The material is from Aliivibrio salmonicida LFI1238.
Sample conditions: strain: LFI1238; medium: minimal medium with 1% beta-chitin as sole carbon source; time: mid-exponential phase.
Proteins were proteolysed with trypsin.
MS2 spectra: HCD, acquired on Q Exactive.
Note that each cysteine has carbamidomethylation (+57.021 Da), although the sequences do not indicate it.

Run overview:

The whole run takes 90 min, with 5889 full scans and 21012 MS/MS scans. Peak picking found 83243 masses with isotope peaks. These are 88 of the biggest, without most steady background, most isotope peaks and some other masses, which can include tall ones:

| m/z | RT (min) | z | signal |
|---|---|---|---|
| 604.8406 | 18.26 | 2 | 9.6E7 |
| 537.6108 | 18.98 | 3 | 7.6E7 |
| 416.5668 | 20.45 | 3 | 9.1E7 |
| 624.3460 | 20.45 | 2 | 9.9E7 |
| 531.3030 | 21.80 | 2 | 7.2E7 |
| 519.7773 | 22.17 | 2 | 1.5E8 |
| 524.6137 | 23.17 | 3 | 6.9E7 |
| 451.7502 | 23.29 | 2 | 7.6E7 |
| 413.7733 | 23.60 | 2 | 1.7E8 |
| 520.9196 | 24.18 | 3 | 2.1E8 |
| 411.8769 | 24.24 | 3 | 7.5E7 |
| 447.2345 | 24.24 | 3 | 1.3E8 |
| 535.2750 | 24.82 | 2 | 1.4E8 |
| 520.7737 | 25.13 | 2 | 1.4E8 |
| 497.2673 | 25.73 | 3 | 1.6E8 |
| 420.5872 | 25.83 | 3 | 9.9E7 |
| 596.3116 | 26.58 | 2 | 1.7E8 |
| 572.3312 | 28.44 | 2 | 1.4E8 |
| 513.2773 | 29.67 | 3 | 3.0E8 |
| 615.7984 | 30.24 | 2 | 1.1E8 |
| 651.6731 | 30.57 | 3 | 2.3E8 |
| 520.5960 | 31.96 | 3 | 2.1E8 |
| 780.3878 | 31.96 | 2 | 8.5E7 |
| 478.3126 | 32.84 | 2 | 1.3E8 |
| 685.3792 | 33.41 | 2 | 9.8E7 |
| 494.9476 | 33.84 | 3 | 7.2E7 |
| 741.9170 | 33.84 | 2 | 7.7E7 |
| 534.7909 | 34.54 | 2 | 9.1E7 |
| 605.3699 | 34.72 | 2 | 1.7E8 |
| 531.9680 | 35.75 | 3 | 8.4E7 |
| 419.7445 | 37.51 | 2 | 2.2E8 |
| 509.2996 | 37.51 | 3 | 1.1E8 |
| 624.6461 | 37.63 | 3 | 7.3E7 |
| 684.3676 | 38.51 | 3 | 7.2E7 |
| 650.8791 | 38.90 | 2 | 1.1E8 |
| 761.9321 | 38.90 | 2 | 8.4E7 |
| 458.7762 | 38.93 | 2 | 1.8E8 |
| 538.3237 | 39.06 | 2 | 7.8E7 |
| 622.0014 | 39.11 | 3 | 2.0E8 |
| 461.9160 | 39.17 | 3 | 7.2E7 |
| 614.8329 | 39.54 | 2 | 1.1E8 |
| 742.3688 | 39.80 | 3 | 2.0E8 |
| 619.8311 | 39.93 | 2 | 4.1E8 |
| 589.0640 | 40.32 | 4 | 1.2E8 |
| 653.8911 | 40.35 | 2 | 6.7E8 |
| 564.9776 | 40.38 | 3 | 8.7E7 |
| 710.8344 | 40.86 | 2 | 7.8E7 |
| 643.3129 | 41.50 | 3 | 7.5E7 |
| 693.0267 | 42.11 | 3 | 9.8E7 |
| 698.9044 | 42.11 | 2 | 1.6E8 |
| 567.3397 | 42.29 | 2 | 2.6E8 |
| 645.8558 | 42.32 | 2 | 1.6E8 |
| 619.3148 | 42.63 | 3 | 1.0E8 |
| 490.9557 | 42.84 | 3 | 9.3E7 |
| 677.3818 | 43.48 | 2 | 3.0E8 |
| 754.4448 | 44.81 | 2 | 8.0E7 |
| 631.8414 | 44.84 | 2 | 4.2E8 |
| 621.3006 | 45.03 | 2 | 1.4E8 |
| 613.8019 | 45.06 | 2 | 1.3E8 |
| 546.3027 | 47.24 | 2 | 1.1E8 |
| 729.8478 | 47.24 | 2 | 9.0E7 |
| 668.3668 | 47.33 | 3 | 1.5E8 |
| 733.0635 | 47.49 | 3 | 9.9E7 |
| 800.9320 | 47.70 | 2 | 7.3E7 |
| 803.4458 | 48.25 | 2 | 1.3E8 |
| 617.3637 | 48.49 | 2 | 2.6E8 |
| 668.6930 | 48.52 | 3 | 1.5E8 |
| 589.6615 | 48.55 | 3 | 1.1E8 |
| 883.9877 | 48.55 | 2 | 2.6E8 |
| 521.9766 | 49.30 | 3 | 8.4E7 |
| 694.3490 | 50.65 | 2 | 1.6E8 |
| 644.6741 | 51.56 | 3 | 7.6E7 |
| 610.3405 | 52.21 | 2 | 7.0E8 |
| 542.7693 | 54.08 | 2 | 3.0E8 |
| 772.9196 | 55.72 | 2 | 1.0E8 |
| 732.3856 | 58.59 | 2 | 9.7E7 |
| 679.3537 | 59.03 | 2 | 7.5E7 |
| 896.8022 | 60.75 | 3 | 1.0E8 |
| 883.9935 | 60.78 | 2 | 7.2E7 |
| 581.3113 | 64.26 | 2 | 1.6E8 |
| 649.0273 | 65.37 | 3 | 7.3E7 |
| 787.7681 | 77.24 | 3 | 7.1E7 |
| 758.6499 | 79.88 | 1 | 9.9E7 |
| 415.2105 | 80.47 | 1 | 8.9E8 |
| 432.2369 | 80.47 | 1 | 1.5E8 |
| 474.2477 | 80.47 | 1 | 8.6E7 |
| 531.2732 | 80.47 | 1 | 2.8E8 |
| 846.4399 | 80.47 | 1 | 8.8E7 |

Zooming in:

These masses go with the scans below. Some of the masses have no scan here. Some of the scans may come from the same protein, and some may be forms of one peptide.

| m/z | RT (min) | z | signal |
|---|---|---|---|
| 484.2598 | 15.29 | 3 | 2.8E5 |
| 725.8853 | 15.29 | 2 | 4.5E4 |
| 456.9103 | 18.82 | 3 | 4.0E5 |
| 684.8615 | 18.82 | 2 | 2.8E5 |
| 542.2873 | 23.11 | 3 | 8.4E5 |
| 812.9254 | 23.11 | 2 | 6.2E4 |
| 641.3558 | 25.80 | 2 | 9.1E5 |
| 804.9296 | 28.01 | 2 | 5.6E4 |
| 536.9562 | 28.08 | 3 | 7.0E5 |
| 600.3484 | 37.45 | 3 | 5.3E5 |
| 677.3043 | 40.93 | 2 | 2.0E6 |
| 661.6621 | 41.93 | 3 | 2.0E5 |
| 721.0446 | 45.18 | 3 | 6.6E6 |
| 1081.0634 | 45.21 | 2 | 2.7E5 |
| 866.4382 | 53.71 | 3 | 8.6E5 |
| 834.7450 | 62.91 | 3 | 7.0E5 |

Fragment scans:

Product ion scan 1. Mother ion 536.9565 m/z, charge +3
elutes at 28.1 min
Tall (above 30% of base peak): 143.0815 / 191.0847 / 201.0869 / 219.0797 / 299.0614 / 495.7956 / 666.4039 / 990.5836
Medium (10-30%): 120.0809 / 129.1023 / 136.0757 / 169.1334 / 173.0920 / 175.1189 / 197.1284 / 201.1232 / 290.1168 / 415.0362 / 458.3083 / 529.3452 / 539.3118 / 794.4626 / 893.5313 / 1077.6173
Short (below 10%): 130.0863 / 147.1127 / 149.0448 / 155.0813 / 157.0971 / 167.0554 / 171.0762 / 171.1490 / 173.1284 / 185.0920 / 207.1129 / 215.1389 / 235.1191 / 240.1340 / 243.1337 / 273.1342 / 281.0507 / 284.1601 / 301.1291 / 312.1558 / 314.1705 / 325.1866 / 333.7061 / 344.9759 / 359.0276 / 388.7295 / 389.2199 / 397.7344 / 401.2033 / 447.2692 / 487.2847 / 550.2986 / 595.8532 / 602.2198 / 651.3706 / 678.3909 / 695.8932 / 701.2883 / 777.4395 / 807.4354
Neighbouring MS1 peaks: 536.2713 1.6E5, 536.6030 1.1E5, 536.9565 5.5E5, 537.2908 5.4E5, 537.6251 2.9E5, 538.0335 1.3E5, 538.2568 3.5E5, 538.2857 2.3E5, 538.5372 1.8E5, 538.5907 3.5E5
Peaks accounted for:
m/z 175.1189: y1 +R
m/z 458.3083: y4 +GLI
m/z 529.3452: y5 +A
m/z 666.4039: y6 +H
m/z 333.7061: y6^2+
m/z 794.4626: y7 +Q
m/z 397.7344: y7^2+
m/z 893.5313: y8 +V
m/z 447.2692: y8^2+
m/z 990.5836: y9 +P
m/z 495.7956: y9^2+
m/z 1077.6173: y10 +S
m/z 539.3118: y10^2+
m/z 595.8532: y11^2+ +L
m/z 695.8932: y13^2+ +AE
m/z 219.0797: b2 +SM
m/z 290.1168: b3 +A
m/z 777.4395: y7-NH3
m/z 389.2199: y7-NH3^2+
m/z 487.2847: y9-NH3^2+
m/z 651.3706: y12-H2O^2+
m/z 191.0847: a2
m/z 157.0971: internal SP-CO
m/z 169.1334: internal PV-CO
m/z 173.0920: internal AE-CO
m/z 173.1284: internal LS-CO
m/z 185.0920: internal SP
m/z 197.1284: internal PV
m/z 201.0869: internal AE
m/z 201.1232: internal LS
m/z 215.1389: internal EL-CO
m/z 243.1337: internal EL
m/z 284.1601: internal SPV
m/z 314.1705: internal AEL
m/z 325.1866: internal PVQ
m/z 401.2033: internal AELS
Proposed peptide: SMAELSPVQHAGLIR
Assignment confidence: 99%
Protein: Flagellar biosynthesis protein FlhG (Flagellar number regulator) (flhG, B6EJC1)

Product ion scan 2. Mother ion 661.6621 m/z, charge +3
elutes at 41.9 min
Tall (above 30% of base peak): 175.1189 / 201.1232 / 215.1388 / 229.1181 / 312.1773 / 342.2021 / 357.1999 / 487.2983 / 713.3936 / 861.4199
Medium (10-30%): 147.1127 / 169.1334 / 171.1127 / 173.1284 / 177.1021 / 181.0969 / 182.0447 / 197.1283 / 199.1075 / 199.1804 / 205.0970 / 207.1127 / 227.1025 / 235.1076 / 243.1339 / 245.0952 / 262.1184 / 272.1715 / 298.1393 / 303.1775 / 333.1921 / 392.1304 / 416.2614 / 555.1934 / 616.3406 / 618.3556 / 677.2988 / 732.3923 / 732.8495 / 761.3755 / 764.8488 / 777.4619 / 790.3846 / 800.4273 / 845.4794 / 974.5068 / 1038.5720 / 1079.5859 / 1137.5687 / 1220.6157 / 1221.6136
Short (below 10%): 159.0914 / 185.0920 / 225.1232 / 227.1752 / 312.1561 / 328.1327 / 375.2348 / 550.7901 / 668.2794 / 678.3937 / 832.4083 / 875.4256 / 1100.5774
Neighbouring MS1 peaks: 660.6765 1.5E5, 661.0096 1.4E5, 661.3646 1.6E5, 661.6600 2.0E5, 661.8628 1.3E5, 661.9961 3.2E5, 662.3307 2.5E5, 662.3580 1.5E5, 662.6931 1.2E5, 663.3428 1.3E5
Peaks accounted for:
m/z 175.1189: y1 +R
m/z 312.1773: y2 +H
m/z 677.2988: y5 +SYD
m/z 790.3846: y6 +L
m/z 861.4199: y7 +A
m/z 974.5068: y8 +L
m/z 1137.5687: y9 +Y
m/z 764.8488: y12^2+ +PM(+15.99)M(+15.99)
m/z 229.1181: b2 +VE
m/z 342.2021: b3 +I
m/z 732.8495: y12-CH4SO^2+
m/z 201.1232: a2
m/z 392.1304: internal PM(+15.99)M(+15.99)
m/z 555.1934: internal PM(+15.99)M(+15.99)Y
m/z 668.2794: internal PM(+15.99)M(+15.99)YL
Proposed peptide: VEILPM(+15.99)M(+15.99)YLALSYDHR
Assignment confidence: 99%
Protein: Dihydrolipoyllysine-residue succinyltransferase component of 2-oxoglutarate dehydrogenase complex (sucB, B6EHV5)
Probable second peptide in the scan: IGAVHTVVFGGFSPEALAGR, charge 3, m/z 662.36; its peaks: b2 171.1127, y3 303.1775, y4 416.2614, y5 487.2983, y6 616.3406, b7 678.3937, y7 713.3936, b8 777.4619, y8 800.4273, b11 1038.5720

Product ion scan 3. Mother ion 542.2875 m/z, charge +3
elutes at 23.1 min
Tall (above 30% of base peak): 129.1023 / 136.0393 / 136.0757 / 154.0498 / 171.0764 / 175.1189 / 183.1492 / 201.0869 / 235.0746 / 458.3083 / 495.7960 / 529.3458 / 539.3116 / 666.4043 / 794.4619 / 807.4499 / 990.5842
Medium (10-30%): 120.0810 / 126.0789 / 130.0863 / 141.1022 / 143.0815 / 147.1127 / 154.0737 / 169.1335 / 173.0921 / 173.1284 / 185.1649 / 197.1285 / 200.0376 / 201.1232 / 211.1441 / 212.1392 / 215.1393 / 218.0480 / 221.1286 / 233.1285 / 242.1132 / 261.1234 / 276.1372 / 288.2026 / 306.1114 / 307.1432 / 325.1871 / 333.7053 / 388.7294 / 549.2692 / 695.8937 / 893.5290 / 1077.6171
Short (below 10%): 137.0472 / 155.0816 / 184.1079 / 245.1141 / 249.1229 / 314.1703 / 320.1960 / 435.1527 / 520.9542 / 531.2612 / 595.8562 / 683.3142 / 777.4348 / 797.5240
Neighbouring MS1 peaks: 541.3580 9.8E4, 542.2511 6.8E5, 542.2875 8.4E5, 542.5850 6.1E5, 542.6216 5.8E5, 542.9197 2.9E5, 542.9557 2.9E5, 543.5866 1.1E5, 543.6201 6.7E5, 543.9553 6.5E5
Against scan 1, the neutral mass is about 15.99 Da heavier. Recurring here: scan 1's y7, y8, y9, y9^2+, y10, y10^2+, y11^2+ and y13^2+. Shifted by that mass: scan 1's b2 to 235.0746, b3 to 306.1114.
Peaks accounted for:
m/z 175.1189: y1 +R
m/z 288.2026: y2 +I
m/z 458.3083: y4 +GL
m/z 529.3458: y5 +A
m/z 666.4043: y6 +H
m/z 333.7053: y6^2+
m/z 794.4619: y7 +Q
m/z 893.5290: y8 +V
m/z 990.5842: y9 +P
m/z 495.7960: y9^2+
m/z 1077.6171: y10 +S
m/z 539.3116: y10^2+
m/z 595.8562: y11^2+ +L
m/z 695.8937: y13^2+ +AE
m/z 235.0746: b2 +SM(+15.99)
m/z 306.1114: b3 +A
m/z 435.1527: b4 +E
m/z 777.4348: y7-NH3
m/z 171.0764: b2-CH4SO
m/z 242.1132: b3-CH4SO
m/z 520.9542: prec-CH4SO^3+
m/z 314.1703: internal AEL
m/z 325.1871: internal PVQ
Proposed peptide: SM(+15.99)AELSPVQHAGLIR
Assignment confidence: 99%
Protein: Flagellar biosynthesis protein FlhG (Flagellar number regulator) (flhG, B6EJC1)

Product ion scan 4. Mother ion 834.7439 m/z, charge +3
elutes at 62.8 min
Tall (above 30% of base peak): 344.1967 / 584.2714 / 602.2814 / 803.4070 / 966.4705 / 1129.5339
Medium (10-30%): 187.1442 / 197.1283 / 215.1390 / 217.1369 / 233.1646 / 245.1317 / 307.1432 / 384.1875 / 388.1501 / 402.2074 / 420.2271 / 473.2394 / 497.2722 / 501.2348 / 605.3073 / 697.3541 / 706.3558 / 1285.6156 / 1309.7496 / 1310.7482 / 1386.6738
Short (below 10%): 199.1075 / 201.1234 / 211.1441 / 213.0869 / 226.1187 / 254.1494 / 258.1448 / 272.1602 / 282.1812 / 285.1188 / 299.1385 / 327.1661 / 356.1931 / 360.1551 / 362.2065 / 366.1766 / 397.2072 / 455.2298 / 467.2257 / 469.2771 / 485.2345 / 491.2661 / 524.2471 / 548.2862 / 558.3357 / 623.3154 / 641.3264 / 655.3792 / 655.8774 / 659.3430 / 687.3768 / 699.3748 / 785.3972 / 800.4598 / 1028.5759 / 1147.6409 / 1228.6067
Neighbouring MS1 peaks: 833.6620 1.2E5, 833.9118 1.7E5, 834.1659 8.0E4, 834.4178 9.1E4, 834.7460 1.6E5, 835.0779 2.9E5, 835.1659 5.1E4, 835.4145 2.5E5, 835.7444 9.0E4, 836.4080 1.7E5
Peaks accounted for: none made
Proposed peptide: unassigned
Some peaks fit a peptide that may have been co-isolated: MIIPALDLIEGQVVR, charge 2, m/z 833.98; its peaks: b2 245.1317, y5 558.3357, y6 687.3768, y7 800.4598, y9 1028.5759, y12 1309.7496

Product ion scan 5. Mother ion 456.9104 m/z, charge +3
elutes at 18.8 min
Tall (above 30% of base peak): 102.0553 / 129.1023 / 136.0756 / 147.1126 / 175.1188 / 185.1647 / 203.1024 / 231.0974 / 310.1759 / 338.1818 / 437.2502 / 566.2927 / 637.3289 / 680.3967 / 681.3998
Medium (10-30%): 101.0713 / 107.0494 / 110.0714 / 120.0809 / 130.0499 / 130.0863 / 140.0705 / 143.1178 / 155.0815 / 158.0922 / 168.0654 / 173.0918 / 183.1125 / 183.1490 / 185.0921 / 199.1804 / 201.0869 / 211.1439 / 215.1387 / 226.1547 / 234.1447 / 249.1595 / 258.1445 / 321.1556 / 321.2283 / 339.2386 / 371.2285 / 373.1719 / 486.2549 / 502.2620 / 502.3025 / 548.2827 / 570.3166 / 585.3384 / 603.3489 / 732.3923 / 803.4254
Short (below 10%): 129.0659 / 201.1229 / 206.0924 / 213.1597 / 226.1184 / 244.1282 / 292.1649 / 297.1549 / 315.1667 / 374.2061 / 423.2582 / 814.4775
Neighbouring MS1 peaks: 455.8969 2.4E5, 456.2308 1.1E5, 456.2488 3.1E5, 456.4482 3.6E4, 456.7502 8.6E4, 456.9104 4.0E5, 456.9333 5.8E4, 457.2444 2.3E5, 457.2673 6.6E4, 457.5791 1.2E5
Peaks accounted for:
m/z 175.1188: y1 +R
m/z 338.1818: y2 +Y
m/z 437.2502: y3 +V
m/z 566.2927: y4 +E
m/z 637.3289: y5 +A
m/z 226.1547: b2 +KP
m/z 339.2386: b3 +I
m/z 502.3025: b4 +Y
m/z 603.3489: b5 +T
m/z 732.3923: b6 +E
m/z 803.4254: b7 +A
m/z 158.0922: y1-NH3
m/z 321.1556: y2-NH3
m/z 548.2827: y4-H2O
m/z 321.2283: b3-H2O
m/z 585.3384: b5-H2O
m/z 374.2061: internal PIY
m/z 102.0553: imm(E)
m/z 136.0756: imm(Y)
Proposed peptide: KPIYTEAEVYR
Assignment confidence: 99%
Protein: Transposase (VSAL_I0393, B6EGL6)

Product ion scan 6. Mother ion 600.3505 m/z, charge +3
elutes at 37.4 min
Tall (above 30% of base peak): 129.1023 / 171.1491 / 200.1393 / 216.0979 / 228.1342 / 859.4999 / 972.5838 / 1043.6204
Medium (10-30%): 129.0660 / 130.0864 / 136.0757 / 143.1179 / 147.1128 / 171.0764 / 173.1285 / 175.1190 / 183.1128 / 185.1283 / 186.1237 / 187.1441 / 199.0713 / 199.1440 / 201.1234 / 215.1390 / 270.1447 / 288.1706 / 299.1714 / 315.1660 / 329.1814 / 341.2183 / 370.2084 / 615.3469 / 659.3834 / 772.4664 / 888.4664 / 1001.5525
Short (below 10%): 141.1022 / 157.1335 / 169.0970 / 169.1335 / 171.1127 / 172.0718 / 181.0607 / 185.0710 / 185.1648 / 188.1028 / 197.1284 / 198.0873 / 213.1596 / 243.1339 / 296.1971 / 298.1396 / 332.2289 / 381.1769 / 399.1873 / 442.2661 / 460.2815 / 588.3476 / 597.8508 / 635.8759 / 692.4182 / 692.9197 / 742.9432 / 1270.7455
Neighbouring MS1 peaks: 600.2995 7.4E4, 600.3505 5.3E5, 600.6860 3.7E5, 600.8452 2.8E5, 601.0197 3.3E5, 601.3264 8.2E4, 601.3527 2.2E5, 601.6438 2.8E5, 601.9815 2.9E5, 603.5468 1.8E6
Peaks accounted for:
m/z 147.1128: y1 +K
m/z 332.2289: y3 +GK
m/z 588.3476: y5 +QQ
m/z 659.3834: y6 +A
m/z 772.4664: y7 +L
m/z 859.4999: y8 +S
m/z 972.5838: y9 +L
m/z 1043.6204: y10 +A
m/z 1270.7455: y12 +NL
m/z 635.8759: y12^2+
m/z 692.4182: y13^2+ +L
m/z 742.9432: y14^2+ +T
m/z 216.0979: b2 +TN
m/z 315.1660: b3 +V
m/z 129.1023: y1-H2O
m/z 130.0864: y1-NH3
m/z 198.0873: b2-H2O
m/z 199.0713: b2-NH3
m/z 298.1396: b3-NH3
m/z 399.1873: b4-NH3
m/z 188.1028: a2
m/z 299.1714: internal NLA
m/z 329.1814: internal TLN
m/z 341.2183: internal LNL
m/z 442.2661: internal TLNL
m/z 692.9197: y13^2+ isotope
Proposed peptide: TNVTLNLALSLAQQGKK
Assignment confidence: 99%
Protein: Flagellar biosynthesis protein FlhG (Flagellar number regulator) (flhG, B6EJC1)

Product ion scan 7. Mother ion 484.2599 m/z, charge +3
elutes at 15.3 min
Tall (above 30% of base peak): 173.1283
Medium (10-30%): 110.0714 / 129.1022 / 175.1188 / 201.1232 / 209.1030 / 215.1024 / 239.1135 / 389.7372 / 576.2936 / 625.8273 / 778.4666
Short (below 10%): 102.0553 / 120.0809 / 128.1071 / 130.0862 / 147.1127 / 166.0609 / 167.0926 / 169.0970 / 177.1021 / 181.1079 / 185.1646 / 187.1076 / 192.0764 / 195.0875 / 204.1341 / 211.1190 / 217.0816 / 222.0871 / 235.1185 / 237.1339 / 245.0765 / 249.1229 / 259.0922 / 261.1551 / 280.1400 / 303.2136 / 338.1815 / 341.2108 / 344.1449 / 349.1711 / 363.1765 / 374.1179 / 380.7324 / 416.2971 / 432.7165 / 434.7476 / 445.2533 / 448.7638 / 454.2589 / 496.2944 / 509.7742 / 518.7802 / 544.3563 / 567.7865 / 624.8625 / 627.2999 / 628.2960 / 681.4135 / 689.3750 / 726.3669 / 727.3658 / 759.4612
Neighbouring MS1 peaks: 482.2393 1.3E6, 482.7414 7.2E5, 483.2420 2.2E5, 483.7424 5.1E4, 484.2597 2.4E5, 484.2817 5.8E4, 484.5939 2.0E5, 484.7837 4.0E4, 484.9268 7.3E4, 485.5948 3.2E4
Peaks accounted for:
m/z 175.1188: y1 +R
m/z 303.2136: y2 +K
m/z 416.2971: y3 +L
m/z 544.3563: y4 +Q
m/z 681.4135: y5 +H
m/z 341.2108: y5^2+
m/z 778.4666: y6 +P
m/z 389.7372: y6^2+
m/z 454.2589: y7^2+ +E
m/z 518.7802: y8^2+ +E
m/z 576.2936: y9^2+ +D
m/z 625.8273: y10^2+ +V
m/z 201.1232: b2 +SL
m/z 445.2533: y7-H2O^2+
m/z 509.7742: y8-H2O^2+
m/z 173.1283: a2
m/z 187.1076: internal VD-CO
m/z 215.1024: internal VD
m/z 217.0816: internal DE-CO
m/z 235.1185: internal PH
m/z 245.0765: internal DE
m/z 259.0922: internal EE
m/z 344.1449: internal VDE
m/z 363.1765: internal PHQ
m/z 374.1179: internal DEE
m/z 102.0553: imm(E)
m/z 110.0714: imm(H)
Proposed peptide: SLVDEEPHQLKR
Assignment confidence: 99%
Protein: Transposase (VSAL_I0393, B6EGL6)

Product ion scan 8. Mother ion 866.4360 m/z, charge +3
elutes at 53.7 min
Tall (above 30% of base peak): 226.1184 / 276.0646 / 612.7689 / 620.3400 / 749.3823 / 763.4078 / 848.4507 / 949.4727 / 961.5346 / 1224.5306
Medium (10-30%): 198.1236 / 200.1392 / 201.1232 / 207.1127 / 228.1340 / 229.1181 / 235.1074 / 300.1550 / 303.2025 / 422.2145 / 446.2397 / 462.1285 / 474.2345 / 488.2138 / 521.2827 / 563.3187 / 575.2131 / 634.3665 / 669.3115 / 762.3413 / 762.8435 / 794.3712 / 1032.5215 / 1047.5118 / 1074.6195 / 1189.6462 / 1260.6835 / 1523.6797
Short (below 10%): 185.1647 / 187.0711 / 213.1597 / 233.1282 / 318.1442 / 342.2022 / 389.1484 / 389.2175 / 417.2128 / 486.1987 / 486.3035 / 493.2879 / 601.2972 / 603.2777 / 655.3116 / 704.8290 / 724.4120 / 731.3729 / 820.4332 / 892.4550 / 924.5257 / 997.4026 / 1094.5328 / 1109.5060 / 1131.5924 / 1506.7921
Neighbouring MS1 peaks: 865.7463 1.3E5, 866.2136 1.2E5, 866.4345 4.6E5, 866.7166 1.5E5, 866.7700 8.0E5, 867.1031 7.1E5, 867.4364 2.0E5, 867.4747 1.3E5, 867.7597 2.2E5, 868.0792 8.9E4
Peaks accounted for:
m/z 303.2025: y3 +GVK
m/z 563.3187: y5 +PY
m/z 620.3400: y6 +G
m/z 749.3823: y7 +E
m/z 848.4507: y8 +V
m/z 961.5346: y9 +I
m/z 1074.6195: y10 +I
m/z 1189.6462: y11 +D
m/z 1260.6835: y12 +A
m/z 228.1340: b2 +NL
m/z 422.2145: b4 +GH
m/z 521.2827: b5 +V
m/z 634.3665: b6 +L
m/z 763.4078: b7 +E
m/z 820.4332: b8 +G
m/z 949.4727: b9 +E
m/z 1109.5060: b10 +C
m/z 1224.5306: b11 +D
m/z 612.7689: b11^2+
m/z 669.3115: b12^2+ +L
m/z 704.8290: b13^2+ +A
m/z 1523.6797: b14 +D
m/z 762.3413: b14^2+
m/z 731.3729: y7-H2O
m/z 200.1392: a2
m/z 493.2879: a5
m/z 185.1647: internal VL-CO
m/z 187.0711: internal EG
m/z 201.1232: internal DL-CO
m/z 213.1597: internal VL
m/z 229.1181: internal DL
m/z 276.0646: internal CD
m/z 300.1550: internal LEG
m/z 318.1442: internal GPY
m/z 342.2022: internal VLE
m/z 389.1484: internal CDL
m/z 417.2128: internal PYGV
m/z 462.1285: internal GECD
m/z 762.8435: b14^2+ isotope
Proposed peptide: NLGHVLEGECDLADIIVEGPYGVK
Assignment confidence: 99%
Protein: Flagellar biosynthesis protein FlhG (Flagellar number regulator) (flhG, B6EJC1)

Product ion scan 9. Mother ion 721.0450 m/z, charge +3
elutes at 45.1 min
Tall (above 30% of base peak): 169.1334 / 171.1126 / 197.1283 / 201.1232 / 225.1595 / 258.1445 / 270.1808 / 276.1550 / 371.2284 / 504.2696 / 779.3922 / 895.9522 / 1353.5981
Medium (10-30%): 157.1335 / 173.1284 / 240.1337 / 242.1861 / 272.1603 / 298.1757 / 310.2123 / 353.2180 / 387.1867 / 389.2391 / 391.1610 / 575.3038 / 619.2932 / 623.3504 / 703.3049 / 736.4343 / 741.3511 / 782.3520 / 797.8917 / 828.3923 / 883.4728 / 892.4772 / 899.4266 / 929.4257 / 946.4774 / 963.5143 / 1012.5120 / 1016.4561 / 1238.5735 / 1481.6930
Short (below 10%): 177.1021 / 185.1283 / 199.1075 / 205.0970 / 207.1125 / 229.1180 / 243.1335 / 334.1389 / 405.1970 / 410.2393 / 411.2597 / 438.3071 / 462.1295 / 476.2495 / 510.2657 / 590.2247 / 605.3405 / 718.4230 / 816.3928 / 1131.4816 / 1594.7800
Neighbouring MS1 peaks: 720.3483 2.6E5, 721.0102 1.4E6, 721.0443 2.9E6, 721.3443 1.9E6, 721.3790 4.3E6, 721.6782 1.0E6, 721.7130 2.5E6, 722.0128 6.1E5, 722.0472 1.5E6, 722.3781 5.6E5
Peaks accounted for:
m/z 276.1550: y2 +EK
m/z 389.2391: y3 +I
m/z 504.2696: y4 +D
m/z 575.3038: y5 +A
m/z 779.3922: y7 +GF
m/z 892.4772: y8 +L
m/z 963.5143: y9 +A
m/z 1238.5735: y11 +CD
m/z 1353.5981: y12 +D
m/z 1481.6930: y13 +K
m/z 741.3511: y13^2+
m/z 1594.7800: y14 +L
m/z 797.8917: y14^2+
m/z 895.9522: y16^2+ +PV
m/z 946.4774: y17^2+ +T
m/z 171.1126: b2 +GL
m/z 270.1808: b3 +V
m/z 371.2284: b4 +T
m/z 258.1445: y2-H2O
m/z 353.2180: b4-H2O
m/z 242.1861: a3
m/z 169.1334: internal PV-CO
m/z 173.1284: internal VT-CO
m/z 177.1021: internal GF-CO
m/z 197.1283: internal PV
m/z 199.1075: internal TP
m/z 201.1232: internal VT
m/z 205.0970: internal GF
m/z 229.1180: internal DI
m/z 243.1335: internal IE
m/z 298.1757: internal VTP
m/z 310.2123: internal PVL
m/z 334.1389: internal FAD
m/z 391.1610: internal GFAD
m/z 411.2597: internal LVTP
m/z 438.3071: internal PVLK
m/z 462.1295: internal DCDA
Proposed peptide: GLVTPVLKDCDALGFADIEK
Assignment confidence: 99%
Protein: Dihydrolipoyllysine-residue succinyltransferase component of 2-oxoglutarate dehydrogenase complex (sucB, B6EHV5)
Probable second peptide in the scan: ALSHTLLM(+15.99)FDSFYDVEEK, charge 3, m/z 721.01; its peaks: b2 185.1283, b3 272.1603, y3 405.1970, b5 510.2657, y5 619.2932, b6 623.3504, b7 736.4343, y6 782.3520, b8 883.4728, y7 929.4257, y8 1016.4561, y9 1131.4816

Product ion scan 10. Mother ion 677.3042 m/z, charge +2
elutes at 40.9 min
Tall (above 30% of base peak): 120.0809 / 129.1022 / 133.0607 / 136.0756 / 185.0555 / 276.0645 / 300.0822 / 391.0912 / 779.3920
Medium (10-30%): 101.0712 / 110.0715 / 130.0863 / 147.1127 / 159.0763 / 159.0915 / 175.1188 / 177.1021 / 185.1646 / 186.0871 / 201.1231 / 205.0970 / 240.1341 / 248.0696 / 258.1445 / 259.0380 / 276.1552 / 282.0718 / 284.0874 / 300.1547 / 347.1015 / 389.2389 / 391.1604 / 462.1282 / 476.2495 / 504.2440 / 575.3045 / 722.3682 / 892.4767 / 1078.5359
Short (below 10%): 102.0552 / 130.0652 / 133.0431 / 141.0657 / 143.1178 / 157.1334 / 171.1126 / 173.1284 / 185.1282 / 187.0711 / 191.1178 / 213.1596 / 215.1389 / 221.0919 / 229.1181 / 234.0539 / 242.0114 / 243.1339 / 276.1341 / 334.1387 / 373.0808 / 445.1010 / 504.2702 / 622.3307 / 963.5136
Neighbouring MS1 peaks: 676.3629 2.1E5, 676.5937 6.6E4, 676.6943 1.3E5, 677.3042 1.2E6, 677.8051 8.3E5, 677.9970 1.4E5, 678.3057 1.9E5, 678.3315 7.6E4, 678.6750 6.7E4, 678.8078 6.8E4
Against scan 9, the neutral mass is about 807.52 Da lighter. The peaks in common include that scan's y2, y3, y4, y5, y7, y8 and y9.
Peaks accounted for:
m/z 147.1127: y1 +K
m/z 276.1552: y2 +E
m/z 389.2389: y3 +I
m/z 504.2702: y4 +D
m/z 575.3045: y5 +A
m/z 722.3682: y6 +F
m/z 779.3920: y7 +G
m/z 892.4767: y8 +L
m/z 963.5136: y9 +A
m/z 1078.5359: y10 +D
m/z 276.0645: b2 +DC
m/z 391.0912: b3 +D
m/z 462.1282: b4 +A
m/z 129.1022: y1-H2O
m/z 130.0863: y1-NH3
m/z 258.1445: y2-H2O
m/z 373.0808: b3-H2O
m/z 248.0696: a2
m/z 143.1178: internal LG-CO
m/z 157.1334: internal AL-CO
m/z 159.0763: internal DA-CO
m/z 171.1126: internal LG
m/z 177.1021: internal GF-CO
m/z 185.1282: internal AL
m/z 187.0711: internal DA
m/z 201.1231: internal DI-CO
m/z 205.0970: internal GF
m/z 215.1389: internal IE-CO
m/z 229.1181: internal DI
m/z 243.1339: internal IE
m/z 276.1341: internal GFA
m/z 300.1547: internal DAL
m/z 334.1387: internal FAD
m/z 347.1015: internal CDA
m/z 391.1604: internal GFAD
m/z 102.0552: imm(E)
m/z 120.0809: imm(F)
m/z 133.0431: imm(C(cam))
Proposed peptide: DCDALGFADIEK
Assignment confidence: 99%
Protein: Dihydrolipoyllysine-residue succinyltransferase component of 2-oxoglutarate dehydrogenase complex (sucB, B6EHV5)

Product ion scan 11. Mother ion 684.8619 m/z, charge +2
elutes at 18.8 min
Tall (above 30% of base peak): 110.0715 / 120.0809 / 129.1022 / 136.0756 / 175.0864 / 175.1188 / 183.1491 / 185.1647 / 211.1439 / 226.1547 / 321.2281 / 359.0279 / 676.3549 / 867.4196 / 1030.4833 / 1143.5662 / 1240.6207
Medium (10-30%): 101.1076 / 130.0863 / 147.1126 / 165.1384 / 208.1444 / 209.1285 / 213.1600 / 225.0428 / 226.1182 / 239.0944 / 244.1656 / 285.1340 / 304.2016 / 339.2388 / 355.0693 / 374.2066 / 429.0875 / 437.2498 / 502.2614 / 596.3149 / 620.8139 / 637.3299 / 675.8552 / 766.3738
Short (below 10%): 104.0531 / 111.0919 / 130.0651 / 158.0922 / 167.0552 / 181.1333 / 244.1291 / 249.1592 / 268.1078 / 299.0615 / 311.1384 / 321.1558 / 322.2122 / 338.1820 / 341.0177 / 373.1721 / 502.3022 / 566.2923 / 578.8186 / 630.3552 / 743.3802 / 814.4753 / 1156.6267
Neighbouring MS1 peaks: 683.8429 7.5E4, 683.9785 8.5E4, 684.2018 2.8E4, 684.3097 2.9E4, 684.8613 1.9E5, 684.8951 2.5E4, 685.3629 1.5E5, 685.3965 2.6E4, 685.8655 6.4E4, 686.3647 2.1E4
Same neutral mass as scan 5, at another charge and at about the same time. The peaks in common include that scan's b2, b3, b4, y1, y2, y3, y4 and y5.
Peaks accounted for:
m/z 175.1188: y1 +R
m/z 338.1820: y2 +Y
m/z 437.2498: y3 +V
m/z 566.2923: y4 +E
m/z 637.3299: y5 +A
m/z 766.3738: y6 +E
m/z 867.4196: y7 +T
m/z 1030.4833: y8 +Y
m/z 1143.5662: y9 +I
m/z 1240.6207: y10 +P
m/z 620.8139: y10^2+
m/z 226.1547: b2 +KP
m/z 339.2388: b3 +I
m/z 502.3022: b4 +Y
m/z 158.0922: y1-NH3
m/z 321.1558: y2-NH3
m/z 208.1444: b2-H2O
m/z 209.1285: b2-NH3
m/z 321.2281: b3-H2O
m/z 322.2122: b3-NH3
m/z 101.1076: a1
m/z 675.8552: prec-H2O^2+
m/z 183.1491: internal PI-CO
m/z 211.1439: internal PI
m/z 374.2066: internal PIY
m/z 136.0756: imm(Y)
m/z 676.3549: prec-H2O^2+ isotope
Proposed peptide: KPIYTEAEVYR
Assignment confidence: 99%
Protein: Transposase (VSAL_I0393, B6EGL6)
Probable second peptide in the scan: IVGDGIAIKPSGNK, charge 2, m/z 684.90; its peaks: y1 147.1126, b2 213.1600, y5 502.2614, y6 630.3552, y8 814.4753, y12 1156.6267

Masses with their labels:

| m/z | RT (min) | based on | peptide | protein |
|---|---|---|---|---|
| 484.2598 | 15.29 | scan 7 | SLVDEEPHQLKR | Transposase (B6EGL6) |
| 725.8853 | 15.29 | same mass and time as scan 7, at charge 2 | SLVDEEPHQLKR | Transposase (B6EGL6) |
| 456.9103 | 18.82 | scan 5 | KPIYTEAEVYR | Transposase (B6EGL6) |
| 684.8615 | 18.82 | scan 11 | KPIYTEAEVYR | Transposase (B6EGL6) |
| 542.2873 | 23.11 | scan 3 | SM(+15.99)AELSPVQHAGLIR | flhG |
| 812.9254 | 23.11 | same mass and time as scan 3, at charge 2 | SM(+15.99)AELSPVQHAGLIR | flhG |
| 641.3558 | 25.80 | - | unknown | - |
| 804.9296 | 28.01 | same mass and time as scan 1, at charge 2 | SMAELSPVQHAGLIR | flhG |
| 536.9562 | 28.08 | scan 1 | SMAELSPVQHAGLIR | flhG |
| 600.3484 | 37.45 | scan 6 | TNVTLNLALSLAQQGKK | flhG |
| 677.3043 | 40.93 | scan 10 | DCDALGFADIEK | sucB |
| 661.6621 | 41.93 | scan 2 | VEILPM(+15.99)M(+15.99)YLALSYDHR | sucB |
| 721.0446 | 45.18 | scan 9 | GLVTPVLKDCDALGFADIEK | sucB |
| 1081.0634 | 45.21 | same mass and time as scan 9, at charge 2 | GLVTPVLKDCDALGFADIEK | sucB |
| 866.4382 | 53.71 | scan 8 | NLGHVLEGECDLADIIVEGPYGVK | flhG |
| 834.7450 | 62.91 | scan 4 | unknown | - |

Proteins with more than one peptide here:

- Scans 1, 3, 6 and 8: 3 peptides of Flagellar biosynthesis protein FlhG (Flagellar number regulator) (flhG, B6EJC1). These scans cover residues 37-53, 77-100 and 110-124 of its 296 residues.
- Scans 2, 9 and 10: 3 peptides of Dihydrolipoyllysine-residue succinyltransferase component of 2-oxoglutarate dehydrogenase complex (sucB, B6EHV5). These scans cover residues 276-295 and 360-375 of its 403 residues.
- Scans 5, 7 and 11: 2 peptides of Transposase (VSAL_I0393, B6EGL6). These scans cover residues 81-91 and 94-105 of its 140 residues.